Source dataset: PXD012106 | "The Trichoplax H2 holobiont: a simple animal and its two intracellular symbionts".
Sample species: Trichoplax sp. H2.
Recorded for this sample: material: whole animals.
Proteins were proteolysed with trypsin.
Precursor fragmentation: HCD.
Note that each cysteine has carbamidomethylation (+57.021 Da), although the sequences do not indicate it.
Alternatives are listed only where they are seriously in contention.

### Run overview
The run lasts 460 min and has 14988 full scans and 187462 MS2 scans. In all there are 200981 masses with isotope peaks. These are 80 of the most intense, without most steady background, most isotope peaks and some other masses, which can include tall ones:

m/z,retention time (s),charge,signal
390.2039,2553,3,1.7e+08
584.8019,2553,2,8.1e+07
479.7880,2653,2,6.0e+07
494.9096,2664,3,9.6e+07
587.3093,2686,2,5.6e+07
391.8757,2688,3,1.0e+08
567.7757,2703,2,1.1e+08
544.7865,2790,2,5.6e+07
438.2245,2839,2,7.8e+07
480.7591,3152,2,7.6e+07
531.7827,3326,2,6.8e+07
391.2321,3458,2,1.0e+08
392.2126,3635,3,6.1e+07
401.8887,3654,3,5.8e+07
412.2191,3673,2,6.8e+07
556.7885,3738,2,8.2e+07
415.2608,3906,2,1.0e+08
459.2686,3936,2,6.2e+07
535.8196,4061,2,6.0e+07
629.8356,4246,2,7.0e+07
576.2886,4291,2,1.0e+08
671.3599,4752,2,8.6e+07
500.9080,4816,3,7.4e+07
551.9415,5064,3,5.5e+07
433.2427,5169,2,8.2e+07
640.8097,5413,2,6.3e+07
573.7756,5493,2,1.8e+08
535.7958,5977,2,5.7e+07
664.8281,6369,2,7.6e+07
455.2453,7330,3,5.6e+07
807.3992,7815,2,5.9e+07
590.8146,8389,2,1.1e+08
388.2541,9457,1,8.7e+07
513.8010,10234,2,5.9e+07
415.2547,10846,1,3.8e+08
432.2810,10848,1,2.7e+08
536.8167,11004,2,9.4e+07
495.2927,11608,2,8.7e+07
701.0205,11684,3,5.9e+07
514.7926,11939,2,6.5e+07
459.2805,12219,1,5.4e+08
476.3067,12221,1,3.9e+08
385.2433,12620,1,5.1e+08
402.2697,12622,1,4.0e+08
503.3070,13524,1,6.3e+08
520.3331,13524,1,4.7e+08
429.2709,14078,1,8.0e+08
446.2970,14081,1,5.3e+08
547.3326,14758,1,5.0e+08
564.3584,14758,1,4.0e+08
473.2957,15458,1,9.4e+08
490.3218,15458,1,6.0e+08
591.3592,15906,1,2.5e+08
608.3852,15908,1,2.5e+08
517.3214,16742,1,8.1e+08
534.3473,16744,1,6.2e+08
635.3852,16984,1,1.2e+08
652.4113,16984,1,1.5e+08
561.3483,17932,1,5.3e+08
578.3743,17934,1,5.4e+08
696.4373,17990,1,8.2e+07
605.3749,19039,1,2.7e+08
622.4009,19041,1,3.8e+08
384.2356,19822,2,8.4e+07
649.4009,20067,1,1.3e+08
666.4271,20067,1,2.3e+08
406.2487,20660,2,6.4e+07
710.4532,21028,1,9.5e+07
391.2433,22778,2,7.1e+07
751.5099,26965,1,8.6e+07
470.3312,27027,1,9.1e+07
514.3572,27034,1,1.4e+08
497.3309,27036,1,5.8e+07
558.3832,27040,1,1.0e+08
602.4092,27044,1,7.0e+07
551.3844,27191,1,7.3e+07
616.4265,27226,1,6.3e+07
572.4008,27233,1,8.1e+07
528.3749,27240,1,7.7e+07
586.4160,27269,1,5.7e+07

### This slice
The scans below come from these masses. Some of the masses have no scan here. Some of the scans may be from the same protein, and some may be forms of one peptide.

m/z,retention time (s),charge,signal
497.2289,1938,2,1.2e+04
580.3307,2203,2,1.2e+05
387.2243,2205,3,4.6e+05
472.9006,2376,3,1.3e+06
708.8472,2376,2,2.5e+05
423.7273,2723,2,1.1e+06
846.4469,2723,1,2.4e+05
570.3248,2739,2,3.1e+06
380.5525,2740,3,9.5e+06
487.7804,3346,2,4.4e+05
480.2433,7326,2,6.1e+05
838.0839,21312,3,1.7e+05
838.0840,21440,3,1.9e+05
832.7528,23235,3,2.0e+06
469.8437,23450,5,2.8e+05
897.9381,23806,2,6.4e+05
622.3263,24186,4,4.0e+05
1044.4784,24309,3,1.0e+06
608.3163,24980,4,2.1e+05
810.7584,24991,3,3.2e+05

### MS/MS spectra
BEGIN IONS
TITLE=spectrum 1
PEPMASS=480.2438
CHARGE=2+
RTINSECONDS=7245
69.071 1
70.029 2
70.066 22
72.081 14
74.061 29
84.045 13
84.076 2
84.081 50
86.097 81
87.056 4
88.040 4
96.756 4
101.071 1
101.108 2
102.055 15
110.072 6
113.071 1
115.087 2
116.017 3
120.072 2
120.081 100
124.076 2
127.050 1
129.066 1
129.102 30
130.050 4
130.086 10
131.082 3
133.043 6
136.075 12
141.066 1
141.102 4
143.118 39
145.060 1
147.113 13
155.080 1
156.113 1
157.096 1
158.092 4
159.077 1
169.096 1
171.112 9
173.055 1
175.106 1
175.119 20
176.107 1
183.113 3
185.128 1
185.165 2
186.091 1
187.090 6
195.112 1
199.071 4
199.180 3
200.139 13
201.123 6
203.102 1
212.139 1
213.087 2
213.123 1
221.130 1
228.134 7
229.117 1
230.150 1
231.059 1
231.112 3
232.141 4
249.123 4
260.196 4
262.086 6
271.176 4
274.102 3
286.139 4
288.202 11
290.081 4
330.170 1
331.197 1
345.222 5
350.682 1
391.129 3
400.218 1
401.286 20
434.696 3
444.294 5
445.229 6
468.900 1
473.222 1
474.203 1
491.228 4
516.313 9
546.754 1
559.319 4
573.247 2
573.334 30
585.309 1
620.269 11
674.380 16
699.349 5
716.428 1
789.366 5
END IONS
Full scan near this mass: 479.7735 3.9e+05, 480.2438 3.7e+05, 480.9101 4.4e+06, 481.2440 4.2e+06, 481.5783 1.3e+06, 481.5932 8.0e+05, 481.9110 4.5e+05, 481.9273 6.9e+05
Identified fragments: 175.12 [y1 +R], 232.14 [y2 +G], 345.22 [y3 +I], 444.29 [y4 +V], 559.32 [y5 +D], 789.37 [y7 +DD], 171.11 [b2 +GL], 286.14 [b3 +D], 158.09 [y1-NH3], 143.12 [a2], 72.08 [Imm-V], 86.10 [Imm-L/I], 88.04 [Imm-D]
Leading candidate: GLDDDVIGR, 99%
Probable second peptide in the scan: KTTCEFTGDILR [z=3] - 230.15 [b2], 288.20 [y2], 331.20 [b3], 401.29 [y3], 491.23 [b4], 516.31 [y4], 573.33 [y5], 620.27 [b5], 674.38 [y6]

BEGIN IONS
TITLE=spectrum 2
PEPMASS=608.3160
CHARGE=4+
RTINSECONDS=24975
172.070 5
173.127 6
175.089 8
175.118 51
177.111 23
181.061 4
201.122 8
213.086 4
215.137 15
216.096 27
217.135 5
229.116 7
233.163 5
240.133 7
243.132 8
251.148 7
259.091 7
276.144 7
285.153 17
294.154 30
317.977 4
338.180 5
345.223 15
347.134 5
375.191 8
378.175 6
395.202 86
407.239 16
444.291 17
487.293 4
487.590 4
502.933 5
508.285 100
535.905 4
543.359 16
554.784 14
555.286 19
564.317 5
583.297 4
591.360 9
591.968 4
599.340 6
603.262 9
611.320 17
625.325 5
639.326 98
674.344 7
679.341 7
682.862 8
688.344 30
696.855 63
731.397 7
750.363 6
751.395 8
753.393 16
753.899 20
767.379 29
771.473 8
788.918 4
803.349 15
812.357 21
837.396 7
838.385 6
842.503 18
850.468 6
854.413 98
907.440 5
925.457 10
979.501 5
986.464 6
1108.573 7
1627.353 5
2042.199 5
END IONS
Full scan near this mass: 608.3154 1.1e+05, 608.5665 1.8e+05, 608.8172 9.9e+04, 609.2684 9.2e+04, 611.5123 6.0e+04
Identified fragments: 175.12 [y1 +R], 338.18 [y2 +Y], 395.20 [y3 +G], 639.33 [y5 +ML], 767.38 [y6 +Q], 854.41 [y7 +S], 925.46 [y8 +A], 294.15 [b3 +GVH], 407.24 [b4 +L], 508.29 [b5 +T], 751.40 [b7 +KD], 850.47 [b8 +V], 979.50 [b9 +E], 1108.57 [b10 +E], 554.78 [b10^2], 611.32 [b11^2 +I], 696.86 [b13^2 +GN], 753.39 [b14^2 +L], 788.92 [b15^2 +A], 555.29 [b16^3 +S], 679.34 [b19^3 +QML], 378.18 [y3-NH3], 750.36 [y6-NH3], 837.40 [y7-NH3], 907.44 [y8-H2O], 276.14 [b3-H2O], 688.34 [b13-NH3^2], 172.07 [internal GN], 201.12 [internal VE-CO], 215.14 [internal LT], 216.10 [internal SQ], 229.12 [internal VE], 243.13 [internal EI], 251.15 [internal HL], 259.09 [internal EE], 285.15 [internal IGN], 347.13 [internal SQM], 753.90 [b14^2 13C]
Leading candidate: GVHLTKDVEEIGNLASQMLGYR, 99%

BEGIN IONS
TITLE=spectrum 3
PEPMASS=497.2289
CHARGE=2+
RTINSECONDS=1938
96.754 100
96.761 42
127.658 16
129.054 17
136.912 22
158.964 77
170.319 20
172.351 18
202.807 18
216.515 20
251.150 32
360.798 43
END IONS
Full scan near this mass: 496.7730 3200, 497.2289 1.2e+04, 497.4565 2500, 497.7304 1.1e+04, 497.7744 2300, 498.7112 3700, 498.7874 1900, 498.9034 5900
Identified fragments: 251.15 [b2 +LH]
Leading candidate: LHHSDDNR, 60%

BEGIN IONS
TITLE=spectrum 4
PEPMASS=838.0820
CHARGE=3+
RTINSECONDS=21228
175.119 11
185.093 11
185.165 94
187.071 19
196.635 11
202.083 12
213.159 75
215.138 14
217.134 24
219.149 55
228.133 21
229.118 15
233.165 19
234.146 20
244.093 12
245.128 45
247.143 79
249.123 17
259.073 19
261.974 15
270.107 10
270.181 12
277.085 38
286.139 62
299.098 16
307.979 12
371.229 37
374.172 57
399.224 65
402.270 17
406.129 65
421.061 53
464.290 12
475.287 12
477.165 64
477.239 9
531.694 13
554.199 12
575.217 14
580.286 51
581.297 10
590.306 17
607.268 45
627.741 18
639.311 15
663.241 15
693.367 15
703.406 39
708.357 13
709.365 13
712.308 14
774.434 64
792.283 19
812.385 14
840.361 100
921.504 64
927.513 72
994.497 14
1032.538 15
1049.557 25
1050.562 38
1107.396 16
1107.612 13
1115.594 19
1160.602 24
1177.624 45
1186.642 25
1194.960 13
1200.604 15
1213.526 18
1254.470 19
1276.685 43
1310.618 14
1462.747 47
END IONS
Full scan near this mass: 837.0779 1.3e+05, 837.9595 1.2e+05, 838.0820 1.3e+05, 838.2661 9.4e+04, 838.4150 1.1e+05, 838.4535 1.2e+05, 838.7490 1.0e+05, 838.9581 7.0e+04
Identified fragments: 402.27 [y4], 927.51 [y9], 1115.59 [y11 +ST], 1186.64 [y12 +A], 712.31 [b6], 840.36 [b7 +Q], 1213.53 [b10 +PFE], 607.27 [b10^2]
Leading candidate: DHM[+15.9949]VNVQPFEIASTPDEAIALAK, 90%

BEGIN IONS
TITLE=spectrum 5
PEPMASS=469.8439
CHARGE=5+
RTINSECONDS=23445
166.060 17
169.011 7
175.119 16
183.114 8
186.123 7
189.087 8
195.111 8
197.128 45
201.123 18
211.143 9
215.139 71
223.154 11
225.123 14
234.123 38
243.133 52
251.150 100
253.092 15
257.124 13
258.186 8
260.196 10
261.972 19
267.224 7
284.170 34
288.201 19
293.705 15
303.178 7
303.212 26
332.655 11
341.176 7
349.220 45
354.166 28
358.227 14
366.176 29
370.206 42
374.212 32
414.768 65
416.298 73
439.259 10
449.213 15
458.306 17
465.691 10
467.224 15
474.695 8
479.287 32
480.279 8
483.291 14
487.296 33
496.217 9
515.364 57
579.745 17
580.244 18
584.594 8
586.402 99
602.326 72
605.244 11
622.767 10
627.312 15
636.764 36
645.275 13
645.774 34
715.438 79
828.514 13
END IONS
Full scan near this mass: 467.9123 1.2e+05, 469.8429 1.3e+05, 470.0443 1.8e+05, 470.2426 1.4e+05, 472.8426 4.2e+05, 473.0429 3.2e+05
Identified fragments: 303.21 [y2 +RK], 416.30 [y3 +L], 515.36 [y4 +V], 258.19 [y4^2], 586.40 [y5 +A], 293.71 [y5^2], 715.44 [y6 +E], 358.23 [y6^2], 414.77 [y7^2 +L], 479.29 [y8^2 +E], 251.15 [b2 +LH], 366.18 [b3 +D], 467.22 [b4 +T], 354.17 [b10^3], 645.28 [b12^2 +DN], 349.22 [y6-H2O^2], 449.21 [b4-H2O], 465.69 [b9-NH3^2], 579.75 [b11-NH3^2], 636.76 [b12-NH3^2], 223.15 [a2], 215.14 [internal EL-CO], 225.12 [internal EL-H2O], 243.13 [internal EL], 253.09 [internal HD], 580.24 [b11-NH3^2 13C]
Leading candidate: LHDTNGDGHLDNVELEAVLRK, 99%

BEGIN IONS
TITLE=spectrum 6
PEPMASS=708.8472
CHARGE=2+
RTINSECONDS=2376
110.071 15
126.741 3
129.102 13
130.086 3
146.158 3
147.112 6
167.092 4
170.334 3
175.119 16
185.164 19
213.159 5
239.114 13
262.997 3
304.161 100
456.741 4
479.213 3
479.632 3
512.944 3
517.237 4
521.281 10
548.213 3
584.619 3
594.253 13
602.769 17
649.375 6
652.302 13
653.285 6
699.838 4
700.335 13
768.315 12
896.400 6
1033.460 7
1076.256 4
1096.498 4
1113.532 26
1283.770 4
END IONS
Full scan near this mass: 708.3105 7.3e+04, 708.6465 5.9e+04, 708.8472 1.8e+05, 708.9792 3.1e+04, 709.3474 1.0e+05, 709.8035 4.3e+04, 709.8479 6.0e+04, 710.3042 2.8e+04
Identified fragments: 175.12 [y1 +R], 304.16 [y2 +E], 653.29 [y5 +AYD], 768.32 [y6 +D], 896.40 [y7 +K], 1033.46 [y8 +H], 517.24 [y8^2], 602.77 [y10^2 +GN], 652.30 [y11^2 +V], 213.16 [b2 +LV], 521.28 [b5 +GNH], 649.38 [b6 +K], 1113.53 [b10], 594.25 [y10-NH3^2], 1096.50 [b10-NH3], 185.16 [a2], 699.84 [parent-H2O^2], 700.34 [parent-NH3^2], 110.07 [Imm-H]
Leading candidate: LVGNHKDAYDER, 99%

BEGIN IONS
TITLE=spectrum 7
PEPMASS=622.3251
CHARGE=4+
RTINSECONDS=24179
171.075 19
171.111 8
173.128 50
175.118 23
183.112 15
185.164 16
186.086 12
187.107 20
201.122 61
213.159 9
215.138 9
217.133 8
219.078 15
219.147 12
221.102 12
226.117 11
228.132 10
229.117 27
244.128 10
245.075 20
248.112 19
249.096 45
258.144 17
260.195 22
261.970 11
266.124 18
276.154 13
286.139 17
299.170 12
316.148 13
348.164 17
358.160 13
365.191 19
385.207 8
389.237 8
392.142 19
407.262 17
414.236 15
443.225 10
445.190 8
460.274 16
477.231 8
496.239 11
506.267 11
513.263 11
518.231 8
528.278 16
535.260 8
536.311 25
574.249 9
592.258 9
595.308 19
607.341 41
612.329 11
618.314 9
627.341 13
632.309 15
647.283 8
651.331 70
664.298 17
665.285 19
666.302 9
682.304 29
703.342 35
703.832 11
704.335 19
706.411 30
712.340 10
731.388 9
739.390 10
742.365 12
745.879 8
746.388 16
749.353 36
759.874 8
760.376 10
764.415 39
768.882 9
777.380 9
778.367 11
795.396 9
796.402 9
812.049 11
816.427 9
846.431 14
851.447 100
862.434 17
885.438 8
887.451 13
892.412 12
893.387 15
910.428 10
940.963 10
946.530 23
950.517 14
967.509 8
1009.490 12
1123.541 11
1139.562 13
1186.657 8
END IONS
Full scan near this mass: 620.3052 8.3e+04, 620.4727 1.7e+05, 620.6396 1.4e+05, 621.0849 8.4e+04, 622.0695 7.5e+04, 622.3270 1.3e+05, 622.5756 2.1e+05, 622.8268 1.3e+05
Identified fragments: 260.20 [y2 +IK], 407.26 [y3 +F], 536.31 [y4 +E], 651.33 [y5 +D], 764.42 [y6 +L], 851.45 [y7 +S], 950.52 [y8 +V], 739.39 [y13^2], 846.43 [y15^2 +DV], 967.51 [y17^2 +EI], 266.12 [b2 +QH], 365.19 [b3 +V], 682.30 [b6 +STE], 795.40 [b7 +I], 910.43 [b8 +D], 1009.49 [b9 +V], 1123.54 [b10 +N], 712.34 [b13^2 +KDG], 768.88 [b14^2 +L], 248.11 [b2-H2O], 249.10 [b2-NH3], 348.16 [b3-NH3], 535.26 [b5-H2O], 664.30 [b6-H2O], 665.29 [b6-NH3], 777.38 [b7-H2O], 778.37 [b7-NH3], 892.41 [b8-H2O], 893.39 [b8-NH3], 496.24 [b9-H2O^2], 703.34 [b13-H2O^2], 703.83 [b13-NH3^2], 759.87 [b14-H2O^2], 760.38 [b14-NH3^2], 171.11 [internal GL], 173.13 [internal SL-CO], 183.11 [internal SL-H2O], 185.16 [internal LV-CO], 187.11 [internal VS], 201.12 [internal SL], 213.16 [internal LV], 229.12 [internal ID], 244.13 [internal KD], 245.08 [internal DE], 286.14 [internal DGL], 316.15 [internal SLD], 358.16 [internal EID], 385.21 [internal DGLV], 392.14 [internal DEF], 445.19 [internal SLDE], 704.34 [b13-NH3^2 13C], 796.40 [b7 13C]
Leading candidate: QHVSTEIDVNKDGLVSLDEFIK, 99%

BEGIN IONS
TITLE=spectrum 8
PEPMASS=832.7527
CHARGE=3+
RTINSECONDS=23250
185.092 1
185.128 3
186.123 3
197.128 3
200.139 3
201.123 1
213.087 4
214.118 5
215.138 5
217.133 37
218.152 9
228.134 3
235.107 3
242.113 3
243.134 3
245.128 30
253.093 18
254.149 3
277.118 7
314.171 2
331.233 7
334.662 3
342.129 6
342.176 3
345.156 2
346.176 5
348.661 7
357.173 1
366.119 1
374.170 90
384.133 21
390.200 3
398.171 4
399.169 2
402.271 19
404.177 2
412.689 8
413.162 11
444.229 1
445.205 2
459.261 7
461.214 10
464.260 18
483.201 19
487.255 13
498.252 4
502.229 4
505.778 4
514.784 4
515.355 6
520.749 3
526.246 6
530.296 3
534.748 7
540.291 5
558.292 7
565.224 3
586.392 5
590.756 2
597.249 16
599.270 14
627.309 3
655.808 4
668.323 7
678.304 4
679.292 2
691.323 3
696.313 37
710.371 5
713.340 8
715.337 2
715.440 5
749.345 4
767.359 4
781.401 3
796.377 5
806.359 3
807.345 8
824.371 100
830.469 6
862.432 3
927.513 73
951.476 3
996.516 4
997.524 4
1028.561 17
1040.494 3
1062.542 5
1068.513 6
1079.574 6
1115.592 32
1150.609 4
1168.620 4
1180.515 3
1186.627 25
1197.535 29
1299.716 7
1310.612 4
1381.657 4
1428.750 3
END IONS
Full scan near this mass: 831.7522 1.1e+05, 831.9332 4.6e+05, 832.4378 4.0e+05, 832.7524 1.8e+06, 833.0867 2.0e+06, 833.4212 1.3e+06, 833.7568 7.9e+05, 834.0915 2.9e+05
Compared with scan 4, the neutral mass is about 15.99 Da lighter. The peaks in common include scan 4's y4, y9, y11 and y12. Moved by the same mass, divided by the ion's charge: scan 4's b6 to 696.31, b7 to 824.37, b10 to 1197.54, b10^2 to 599.27.
Identified fragments: 218.15 [y2 +AK], 331.23 [y3 +L], 402.27 [y4 +A], 515.36 [y5 +I], 586.39 [y6 +A], 715.44 [y7 +E], 830.47 [y8 +D], 927.51 [y9 +P], 464.26 [y9^2], 1028.56 [y10 +T], 514.78 [y10^2], 1115.59 [y11 +S], 1186.63 [y12 +A], 1299.72 [y13 +I], 1428.75 [y14 +E], 253.09 [b2 +DH], 384.13 [b3 +M], 483.20 [b4 +V], 597.25 [b5 +N], 696.31 [b6 +V], 348.66 [b6^2], 824.37 [b7 +Q], 412.69 [b7^2], 461.21 [b8^2 +P], 534.75 [b9^2 +F], 1197.54 [b10 +E], 599.27 [b10^2], 1310.61 [b11 +I], 655.81 [b11^2], 1381.66 [b12 +A], 200.14 [y2-H2O], 201.12 [y2-NH3], 505.78 [y10-H2O^2], 1168.62 [y12-H2O], 366.12 [b3-H2O], 678.30 [b6-H2O], 679.29 [b6-NH3], 806.36 [b7-H2O], 807.35 [b7-NH3], 404.18 [b7-NH3^2], 1180.52 [b10-NH3], 590.76 [b10-NH3^2], 668.32 [a6], 796.38 [a7], 185.09 [internal PD-CO], 185.13 [internal IA], 186.12 [internal VN-CO], 213.09 [internal PD], 214.12 [internal VN], 215.14 [internal EI-CO], 217.13 [internal PF-CO], 228.13 [internal VQ], 243.13 [internal EI], 245.13 [internal PF], 277.12 [internal FE], 314.17 [internal EIA], 342.13 [internal PDE], 342.18 [internal NVQ], 345.16 [internal MVN], 374.17 [internal PFE], 390.20 [internal FEI], 444.23 [internal MVNV], 487.26 [internal PFEI], 502.23 [internal QPFE], 526.25 [internal PDEAI], 558.29 [internal PFEIA]
Leading candidate: DHMVNVQPFEIASTPDEAIALAK, 99%

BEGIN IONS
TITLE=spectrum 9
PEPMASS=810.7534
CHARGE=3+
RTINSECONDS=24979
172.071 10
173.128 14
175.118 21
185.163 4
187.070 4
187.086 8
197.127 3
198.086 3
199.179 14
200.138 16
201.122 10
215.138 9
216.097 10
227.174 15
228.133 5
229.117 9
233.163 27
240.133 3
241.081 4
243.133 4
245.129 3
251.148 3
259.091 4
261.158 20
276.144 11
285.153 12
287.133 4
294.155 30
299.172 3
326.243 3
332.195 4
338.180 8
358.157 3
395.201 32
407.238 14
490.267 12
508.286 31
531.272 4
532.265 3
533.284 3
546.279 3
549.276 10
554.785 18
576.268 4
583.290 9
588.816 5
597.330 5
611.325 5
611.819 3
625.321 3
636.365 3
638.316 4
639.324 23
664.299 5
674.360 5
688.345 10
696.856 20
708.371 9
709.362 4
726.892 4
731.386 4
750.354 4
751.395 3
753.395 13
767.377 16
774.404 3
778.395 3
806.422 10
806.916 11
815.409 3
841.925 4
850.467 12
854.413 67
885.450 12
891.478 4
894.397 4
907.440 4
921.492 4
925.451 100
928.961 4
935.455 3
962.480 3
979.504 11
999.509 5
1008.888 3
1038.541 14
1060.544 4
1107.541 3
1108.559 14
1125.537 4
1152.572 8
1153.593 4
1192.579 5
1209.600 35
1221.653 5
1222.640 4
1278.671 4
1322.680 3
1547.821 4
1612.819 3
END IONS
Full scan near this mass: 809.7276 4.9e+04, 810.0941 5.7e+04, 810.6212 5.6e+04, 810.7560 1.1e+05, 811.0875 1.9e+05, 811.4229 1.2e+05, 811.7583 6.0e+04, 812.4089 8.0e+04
The same neutral mass as scan 2, in a different charge state and at about the same time. Shared peaks include that scan's b14^2, y1, y2, y3, y5, y6, y7 and y8.
Identified fragments: 175.12 [y1 +R], 338.18 [y2 +Y], 395.20 [y3 +G], 639.32 [y5 +ML], 767.38 [y6 +Q], 854.41 [y7 +S], 925.45 [y8 +A], 1038.54 [y9 +L], 1152.57 [y10 +N], 1209.60 [y11 +G], 1322.68 [y12 +I], 294.16 [b3 +GVH], 407.24 [b4 +L], 508.29 [b5 +T], 751.40 [b7 +KD], 850.47 [b8 +V], 979.50 [b9 +E], 490.27 [b9^2], 1108.56 [b10 +E], 554.79 [b10^2], 1221.65 [b11 +I], 611.33 [b11^2], 1278.67 [b12 +G], 696.86 [b13^2 +N], 753.40 [b14^2 +L], 750.35 [y6-NH3], 907.44 [y8-H2O], 1192.58 [y11-NH3], 1060.54 [y19-NH3^2], 276.14 [b3-H2O], 962.48 [b9-NH3], 688.35 [b13-NH3^2], 172.07 [internal GN], 197.13 [internal LT-H2O], 198.09 [internal SQ-H2O], 200.14 [internal NL-CO], 201.12 [internal VE-CO], 215.14 [internal LT], 216.10 [internal SQ], 228.13 [internal NL], 229.12 [internal VE], 241.08 [internal EE-H2O], 243.13 [internal EI], 245.13 [internal ML], 251.15 [internal HL], 259.09 [internal EE], 285.15 [internal IGN], 287.13 [internal ASQ], 299.17 [internal NLA], 358.16 [internal VEE]
Leading candidate: GVHLTKDVEEIGNLASQMLGYR, 99%

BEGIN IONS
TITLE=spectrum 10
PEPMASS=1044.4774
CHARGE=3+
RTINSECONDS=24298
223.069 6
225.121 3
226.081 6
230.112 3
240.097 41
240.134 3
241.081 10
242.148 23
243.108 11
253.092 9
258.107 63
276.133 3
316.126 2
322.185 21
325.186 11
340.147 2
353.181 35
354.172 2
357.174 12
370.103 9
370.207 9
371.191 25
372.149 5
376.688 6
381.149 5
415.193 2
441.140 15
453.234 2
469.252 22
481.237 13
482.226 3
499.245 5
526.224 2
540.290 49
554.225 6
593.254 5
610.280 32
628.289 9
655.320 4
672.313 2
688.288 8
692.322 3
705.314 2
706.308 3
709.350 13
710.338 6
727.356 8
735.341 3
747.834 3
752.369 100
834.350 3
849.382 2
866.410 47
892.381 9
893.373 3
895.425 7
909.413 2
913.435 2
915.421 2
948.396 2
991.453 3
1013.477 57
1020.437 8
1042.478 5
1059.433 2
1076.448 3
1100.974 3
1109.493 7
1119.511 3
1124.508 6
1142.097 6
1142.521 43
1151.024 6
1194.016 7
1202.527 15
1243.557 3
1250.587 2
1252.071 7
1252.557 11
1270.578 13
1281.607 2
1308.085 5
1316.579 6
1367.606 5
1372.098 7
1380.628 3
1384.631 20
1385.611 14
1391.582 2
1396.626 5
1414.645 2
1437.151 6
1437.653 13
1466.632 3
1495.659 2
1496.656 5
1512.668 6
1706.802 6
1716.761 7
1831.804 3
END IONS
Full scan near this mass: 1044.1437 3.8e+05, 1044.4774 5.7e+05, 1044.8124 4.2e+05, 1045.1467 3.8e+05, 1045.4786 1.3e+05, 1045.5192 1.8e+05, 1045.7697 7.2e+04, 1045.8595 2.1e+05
Identified fragments: 322.19 [y2 +FR], 469.25 [y3 +F], 540.29 [y4 +A], 655.32 [y5 +D], 752.37 [y6 +P], 376.69 [y6^2], 866.41 [y7 +N], 1013.48 [y8 +F], 1142.52 [y9 +E], 1270.58 [y10 +Q], 1384.63 [y11 +N], 1512.67 [y12 +Q], 1716.76 [y14 +GF], 1831.80 [y15 +D], 1109.49 [y18^2 +EKE], 1202.53 [y19^2 +W], 1252.07 [y20^2 +V], 1316.58 [y21^2 +E], 1437.15 [y23^2 +LQ], 258.11 [b2 +EQ], 371.19 [b3 +L], 499.25 [b4 +Q], 628.29 [b5 +E], 727.36 [b6 +V], 913.44 [b7 +W], 1042.48 [b8 +E], 1414.65 [b11 +KED], 735.34 [y6-NH3], 849.38 [y7-NH3], 1124.51 [y9-H2O], 1252.56 [y10-H2O], 1367.61 [y11-NH3], 1495.66 [y12-NH3], 747.83 [y12-H2O^2], 1100.97 [y18-NH3^2], 1194.02 [y19-NH3^2], 1243.56 [y20-NH3^2], 1372.10 [y22-NH3^2], 240.10 [b2-H2O], 241.08 [b2-NH3], 353.18 [b3-H2O], 481.24 [b4-H2O], 482.23 [b4-NH3], 610.28 [b5-H2O], 709.35 [b6-H2O], 710.34 [b6-NH3], 895.43 [b7-H2O], 1281.61 [b10-H2O], 1396.63 [b11-H2O], 230.11 [a2], 242.15 [internal QL], 243.11 [internal QN], 276.13 [internal FQ], 316.13 [internal WE], 357.17 [internal QEV], 370.21 [internal QLQ], 372.15 [internal NQE], 415.19 [internal EVW], 1437.65 [y23^2 13C], 1496.66 [y12-NH3 13C]
Leading candidate: EQLQEVWEKEDGFQNQEFNPDAFFR via the M+1 peak, 99%

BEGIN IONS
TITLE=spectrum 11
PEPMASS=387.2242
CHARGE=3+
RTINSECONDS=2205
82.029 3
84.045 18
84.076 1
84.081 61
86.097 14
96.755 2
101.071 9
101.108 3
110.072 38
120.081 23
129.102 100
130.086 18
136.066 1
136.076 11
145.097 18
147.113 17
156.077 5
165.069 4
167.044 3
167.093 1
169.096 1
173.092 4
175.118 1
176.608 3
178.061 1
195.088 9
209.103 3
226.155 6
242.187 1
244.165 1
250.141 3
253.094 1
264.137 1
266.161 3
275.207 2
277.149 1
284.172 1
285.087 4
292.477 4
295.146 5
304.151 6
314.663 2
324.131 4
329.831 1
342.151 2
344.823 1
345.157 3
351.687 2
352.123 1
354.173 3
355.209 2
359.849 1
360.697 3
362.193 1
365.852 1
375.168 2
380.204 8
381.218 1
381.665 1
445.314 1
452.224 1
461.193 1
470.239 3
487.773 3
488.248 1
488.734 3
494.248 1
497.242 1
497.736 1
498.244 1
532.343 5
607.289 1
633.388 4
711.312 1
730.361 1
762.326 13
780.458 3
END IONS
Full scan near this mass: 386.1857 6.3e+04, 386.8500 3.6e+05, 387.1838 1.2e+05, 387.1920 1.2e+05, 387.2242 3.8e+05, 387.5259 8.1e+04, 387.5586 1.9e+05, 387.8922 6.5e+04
Identified fragments: 147.11 [y1 +K], 275.21 [y2 +K], 445.31 [y4 +GL], 532.34 [y5 +S], 633.39 [y6 +T], 780.46 [y7 +F], 487.77 [y9^2 +GH], 380.20 [b4], 264.14 [b5^2 +F], 314.66 [b6^2 +T], 129.10 [y1-H2O], 130.09 [y1-NH3], 169.10 [b2-NH3], 362.19 [b4-H2O], 381.22 [parent-H2O^3], 84.08 [Imm-K-NH3], 86.10 [Imm-L/I], 101.11 [Imm-K], 110.07 [Imm-H], 120.08 [Imm-F]
Leading candidate: GKGHFTSGLKK, 99%

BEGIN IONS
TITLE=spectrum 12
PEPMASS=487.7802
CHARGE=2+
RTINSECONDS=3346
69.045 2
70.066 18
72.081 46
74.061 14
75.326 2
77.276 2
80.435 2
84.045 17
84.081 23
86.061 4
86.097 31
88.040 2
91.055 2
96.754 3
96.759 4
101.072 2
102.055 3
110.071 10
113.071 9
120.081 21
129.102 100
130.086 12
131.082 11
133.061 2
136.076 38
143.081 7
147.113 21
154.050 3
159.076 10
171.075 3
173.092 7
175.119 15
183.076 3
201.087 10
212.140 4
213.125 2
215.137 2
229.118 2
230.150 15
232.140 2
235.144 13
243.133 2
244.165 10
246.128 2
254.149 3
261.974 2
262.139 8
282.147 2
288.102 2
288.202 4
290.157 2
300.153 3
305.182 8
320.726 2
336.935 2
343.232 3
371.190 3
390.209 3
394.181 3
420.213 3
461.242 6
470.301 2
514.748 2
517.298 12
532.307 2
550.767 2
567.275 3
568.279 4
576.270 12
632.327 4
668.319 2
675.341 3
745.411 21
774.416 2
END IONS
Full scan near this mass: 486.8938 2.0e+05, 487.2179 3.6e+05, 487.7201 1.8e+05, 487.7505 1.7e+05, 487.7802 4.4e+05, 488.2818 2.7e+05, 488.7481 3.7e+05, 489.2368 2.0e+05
Identified fragments: 147.11 [y1 +K], 262.14 [y2 +D], 517.30 [y5 +VGV], 632.33 [y6 +D], 745.41 [y7 +I], 230.15 [b2 +TK], 343.23 [b3 +I], 129.10 [y1-H2O], 130.09 [y1-NH3], 212.14 [b2-H2O], 213.13 [b2-NH3], 74.06 [a1], 371.19 [internal DVGV], 72.08 [Imm-V], 84.08 [Imm-K-NH3], 86.10 [Imm-L/I], 88.04 [Imm-D]
Leading candidate: TKIDVGVDK, 99%
Probable second peptide in the scan: EAVVDAASGR [z=2] - 175.12 [y1], 201.09 [b2], 232.14 [y2], 300.15 [b3], 390.21 [y4], 576.27 [y6], 675.34 [y7]

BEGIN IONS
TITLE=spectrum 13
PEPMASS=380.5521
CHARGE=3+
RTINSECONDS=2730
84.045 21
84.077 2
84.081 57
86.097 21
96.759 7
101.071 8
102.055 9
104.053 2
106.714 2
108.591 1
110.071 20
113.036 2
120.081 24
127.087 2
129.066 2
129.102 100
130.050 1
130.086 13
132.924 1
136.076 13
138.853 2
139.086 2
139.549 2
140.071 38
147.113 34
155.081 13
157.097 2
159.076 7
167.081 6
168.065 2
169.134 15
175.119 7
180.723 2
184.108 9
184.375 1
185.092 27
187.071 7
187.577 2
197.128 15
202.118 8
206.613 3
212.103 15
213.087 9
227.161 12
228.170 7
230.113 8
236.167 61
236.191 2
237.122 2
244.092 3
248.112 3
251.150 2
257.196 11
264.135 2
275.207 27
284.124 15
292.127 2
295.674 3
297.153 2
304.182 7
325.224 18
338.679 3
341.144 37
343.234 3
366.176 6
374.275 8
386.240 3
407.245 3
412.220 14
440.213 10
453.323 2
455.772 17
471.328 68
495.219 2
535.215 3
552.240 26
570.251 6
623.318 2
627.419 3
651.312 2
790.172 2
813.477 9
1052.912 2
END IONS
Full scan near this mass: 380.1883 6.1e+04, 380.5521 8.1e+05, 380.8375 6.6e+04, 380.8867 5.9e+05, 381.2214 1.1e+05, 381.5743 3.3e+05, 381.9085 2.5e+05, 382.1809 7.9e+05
Identified fragments: 147.11 [y1 +K], 275.21 [y2 +K], 374.28 [y3 +V], 471.33 [y4 +P], 236.17 [y4^2], 627.42 [y6 +GV], 813.48 [y8 +GE], 407.25 [y8^2], 455.77 [y9^2 +P], 304.18 [y9^3], 230.11 [b2 +QT], 570.25 [b6], 129.10 [y1-H2O], 130.09 [y1-NH3], 257.20 [y2-H2O], 212.10 [b2-H2O], 213.09 [b2-NH3], 366.18 [b4-H2O], 495.22 [b5-H2O], 552.24 [b6-H2O], 651.31 [b7-H2O], 101.07 [a1], 202.12 [a2], 244.09 [internal GEG], 284.12 [internal PGE], 325.22 [internal PVK], 341.14 [internal PGEG], 440.21 [internal PGEGV], 84.05 [Imm-E-H2O], 84.08 [Imm-K-NH3], 102.06 [Imm-E]
Leading candidate: QTPGEGVPVKK, 99%

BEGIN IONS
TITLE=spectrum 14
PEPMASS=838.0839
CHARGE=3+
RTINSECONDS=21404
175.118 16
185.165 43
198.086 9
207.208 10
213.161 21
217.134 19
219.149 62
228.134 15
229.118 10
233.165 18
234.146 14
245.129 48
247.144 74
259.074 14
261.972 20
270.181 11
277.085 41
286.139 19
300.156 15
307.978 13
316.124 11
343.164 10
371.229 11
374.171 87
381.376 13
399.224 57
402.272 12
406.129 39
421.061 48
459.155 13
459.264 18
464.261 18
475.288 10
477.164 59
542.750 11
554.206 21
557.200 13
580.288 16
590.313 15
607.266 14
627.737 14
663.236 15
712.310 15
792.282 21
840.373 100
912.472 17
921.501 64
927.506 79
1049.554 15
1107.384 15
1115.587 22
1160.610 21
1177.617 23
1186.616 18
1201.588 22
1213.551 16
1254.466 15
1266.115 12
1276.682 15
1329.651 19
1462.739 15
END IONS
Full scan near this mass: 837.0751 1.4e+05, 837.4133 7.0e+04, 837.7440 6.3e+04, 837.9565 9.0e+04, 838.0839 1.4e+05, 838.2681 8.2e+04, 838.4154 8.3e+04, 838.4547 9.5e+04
The same precursor as scan 4, but 3 min later. Recurring here: that scan's b6, b7, b10, b10^2, y4, y9, y11 and y12.
Identified fragments: 402.27 [y4], 927.51 [y9], 464.26 [y9^2], 1115.59 [y11 +ST], 1186.62 [y12 +A], 712.31 [b6], 840.37 [b7 +Q], 542.75 [b9^2 +PF], 1213.55 [b10 +E], 607.27 [b10^2]
Leading candidate: DHM[+15.9949]VNVQPFEIASTPDEAIALAK, 90%

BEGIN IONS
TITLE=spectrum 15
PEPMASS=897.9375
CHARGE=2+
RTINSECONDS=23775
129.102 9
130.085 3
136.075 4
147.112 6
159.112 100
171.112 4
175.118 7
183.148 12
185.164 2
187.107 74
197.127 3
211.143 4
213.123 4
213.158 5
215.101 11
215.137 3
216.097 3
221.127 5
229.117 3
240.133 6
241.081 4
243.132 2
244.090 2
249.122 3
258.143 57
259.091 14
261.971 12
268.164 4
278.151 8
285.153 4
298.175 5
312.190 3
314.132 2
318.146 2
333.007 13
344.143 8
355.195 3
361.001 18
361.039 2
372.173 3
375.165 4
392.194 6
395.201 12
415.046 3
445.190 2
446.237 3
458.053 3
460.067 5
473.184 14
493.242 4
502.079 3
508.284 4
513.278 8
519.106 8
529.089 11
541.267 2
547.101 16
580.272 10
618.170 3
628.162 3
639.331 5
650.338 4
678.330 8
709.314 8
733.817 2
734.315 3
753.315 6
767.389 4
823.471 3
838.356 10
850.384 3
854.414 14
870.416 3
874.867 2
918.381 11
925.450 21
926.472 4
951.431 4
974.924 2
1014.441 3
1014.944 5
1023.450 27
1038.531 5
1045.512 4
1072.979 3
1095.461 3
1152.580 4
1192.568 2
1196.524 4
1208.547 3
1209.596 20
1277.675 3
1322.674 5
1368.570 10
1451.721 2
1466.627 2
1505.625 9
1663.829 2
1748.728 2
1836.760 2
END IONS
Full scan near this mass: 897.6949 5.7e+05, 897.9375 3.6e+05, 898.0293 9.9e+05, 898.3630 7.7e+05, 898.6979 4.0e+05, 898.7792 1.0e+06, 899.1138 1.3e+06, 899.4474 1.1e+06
Relative to scan 2, this peptide measures about 635.37 Da lighter. Shared peaks include that scan's y1, y3, y5, y6, y7 and y8.
Identified fragments: 175.12 [y1 +R], 395.20 [y3 +GY], 508.28 [y4 +L], 639.33 [y5 +M], 767.39 [y6 +Q], 854.41 [y7 +S], 925.45 [y8 +A], 1038.53 [y9 +L], 1152.58 [y10 +N], 1209.60 [y11 +G], 1322.67 [y12 +I], 1451.72 [y13 +E], 215.10 [b2 +DV], 344.14 [b3 +E], 473.18 [b4 +E], 870.42 [b8], 1192.57 [y11-NH3], 187.11 [a2], 445.19 [a4], 285.15 [internal IGN], 372.17 [internal EEI], 136.08 [Imm-Y]
Leading candidate: DVEEIGNLASQMLGYR, 99%

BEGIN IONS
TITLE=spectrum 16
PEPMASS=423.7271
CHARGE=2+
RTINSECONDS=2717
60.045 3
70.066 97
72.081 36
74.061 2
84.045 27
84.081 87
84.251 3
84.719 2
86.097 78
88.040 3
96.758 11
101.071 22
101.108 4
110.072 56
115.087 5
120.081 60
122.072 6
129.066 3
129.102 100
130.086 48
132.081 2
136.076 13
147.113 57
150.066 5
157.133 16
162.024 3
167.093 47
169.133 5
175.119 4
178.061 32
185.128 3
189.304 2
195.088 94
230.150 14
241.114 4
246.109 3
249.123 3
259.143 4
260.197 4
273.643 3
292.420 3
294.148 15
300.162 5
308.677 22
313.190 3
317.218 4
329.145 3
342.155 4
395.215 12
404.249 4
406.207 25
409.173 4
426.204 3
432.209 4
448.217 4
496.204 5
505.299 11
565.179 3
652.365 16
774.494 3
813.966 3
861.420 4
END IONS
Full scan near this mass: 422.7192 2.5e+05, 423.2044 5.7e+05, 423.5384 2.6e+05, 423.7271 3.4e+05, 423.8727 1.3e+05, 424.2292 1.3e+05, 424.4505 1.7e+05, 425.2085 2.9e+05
Identified fragments: 147.11 [y1 +K], 260.20 [y2 +L], 317.22 [y3 +G], 404.25 [y4 +S], 505.30 [y5 +T], 652.37 [y6 +F], 395.22 [y7^2 +H], 195.09 [b2 +GH], 342.16 [b3 +F], 129.10 [y1-H2O], 130.09 [y1-NH3], 167.09 [a2], 246.11 [internal TSG], 249.12 [internal FT], 60.05 [Imm-S], 74.06 [Imm-T], 84.08 [Imm-K-NH3], 86.10 [Imm-L/I], 101.11 [Imm-K], 110.07 [Imm-H], 120.08 [Imm-F]
Leading candidate: GHFTSGLK, 99%

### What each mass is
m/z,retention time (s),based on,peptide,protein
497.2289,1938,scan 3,LHHSDDNR (uncertain),"EF-hand domain-containing protein (B3RLB0), if the peptide is right"
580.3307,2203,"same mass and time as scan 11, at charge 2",GKGHFTSGLKK,"Succinate--CoA ligase [GDP-forming] subunit beta, mitochondrial (B3RUL6)"
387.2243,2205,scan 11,GKGHFTSGLKK,"Succinate--CoA ligase [GDP-forming] subunit beta, mitochondrial (B3RUL6)"
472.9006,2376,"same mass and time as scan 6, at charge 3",LVGNHKDAYDER,EF-hand domain-containing protein (B3RLB0)
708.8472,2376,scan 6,LVGNHKDAYDER,EF-hand domain-containing protein (B3RLB0)
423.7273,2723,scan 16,GHFTSGLK,"Succinate--CoA ligase [GDP-forming] subunit beta, mitochondrial (B3RUL6)"
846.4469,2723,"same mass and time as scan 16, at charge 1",GHFTSGLK,"Succinate--CoA ligase [GDP-forming] subunit beta, mitochondrial (B3RUL6)"
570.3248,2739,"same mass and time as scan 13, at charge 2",QTPGEGVPVKK,"Succinate--CoA ligase [GDP-forming] subunit beta, mitochondrial (B3RUL6)"
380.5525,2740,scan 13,QTPGEGVPVKK,"Succinate--CoA ligase [GDP-forming] subunit beta, mitochondrial (B3RUL6)"
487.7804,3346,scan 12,TKIDVGVDK,EF-hand domain-containing protein (B3RLB0)
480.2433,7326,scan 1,GLDDDVIGR,EF-hand domain-containing protein (B3RLB0)
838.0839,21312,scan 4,DHM[+15.9949]VNVQPFEIASTPDEAIALAK,"Succinate--CoA ligase [GDP-forming] subunit beta, mitochondrial (B3RUL6)"
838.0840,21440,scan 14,DHM[+15.9949]VNVQPFEIASTPDEAIALAK,"Succinate--CoA ligase [GDP-forming] subunit beta, mitochondrial (B3RUL6)"
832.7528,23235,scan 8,DHMVNVQPFEIASTPDEAIALAK,"Succinate--CoA ligase [GDP-forming] subunit beta, mitochondrial (B3RUL6)"
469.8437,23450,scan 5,LHDTNGDGHLDNVELEAVLRK,EF-hand domain-containing protein (B3RLB0)
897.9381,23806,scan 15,DVEEIGNLASQMLGYR,"Succinate--CoA ligase [GDP-forming] subunit beta, mitochondrial (B3RUL6)"
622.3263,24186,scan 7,QHVSTEIDVNKDGLVSLDEFIK,EF-hand domain-containing protein (B3RLB0)
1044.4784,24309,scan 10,EQLQEVWEKEDGFQNQEFNPDAFFR via the M+1 peak,EF-hand domain-containing protein (B3RLB0)
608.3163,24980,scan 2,GVHLTKDVEEIGNLASQMLGYR,"Succinate--CoA ligase [GDP-forming] subunit beta, mitochondrial (B3RUL6)"
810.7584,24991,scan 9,GVHLTKDVEEIGNLASQMLGYR,"Succinate--CoA ligase [GDP-forming] subunit beta, mitochondrial (B3RUL6)"

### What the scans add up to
- Scans 1, 5, 6, 7, 10 and 12: 6 peptides of EF-hand domain-containing protein (TRIADDRAFT_63505, B3RLB0, Trichoplax adhaerens). These scans cover residues 47-55, 118-126, 262-307, 312-323 and 334-355 of its 415 residues. Scan 3 may belong here too.
- Scans 2, 4, 8, 9, 11, 13, 14, 15 and 16: 6 peptides of Succinate--CoA ligase [GDP-forming] subunit beta, mitochondrial (TRIADDRAFT_55336, B3RUL6, Trichoplax adhaerens). These scans cover residues 47-69, 88-120 and 125-135 of its 426 residues.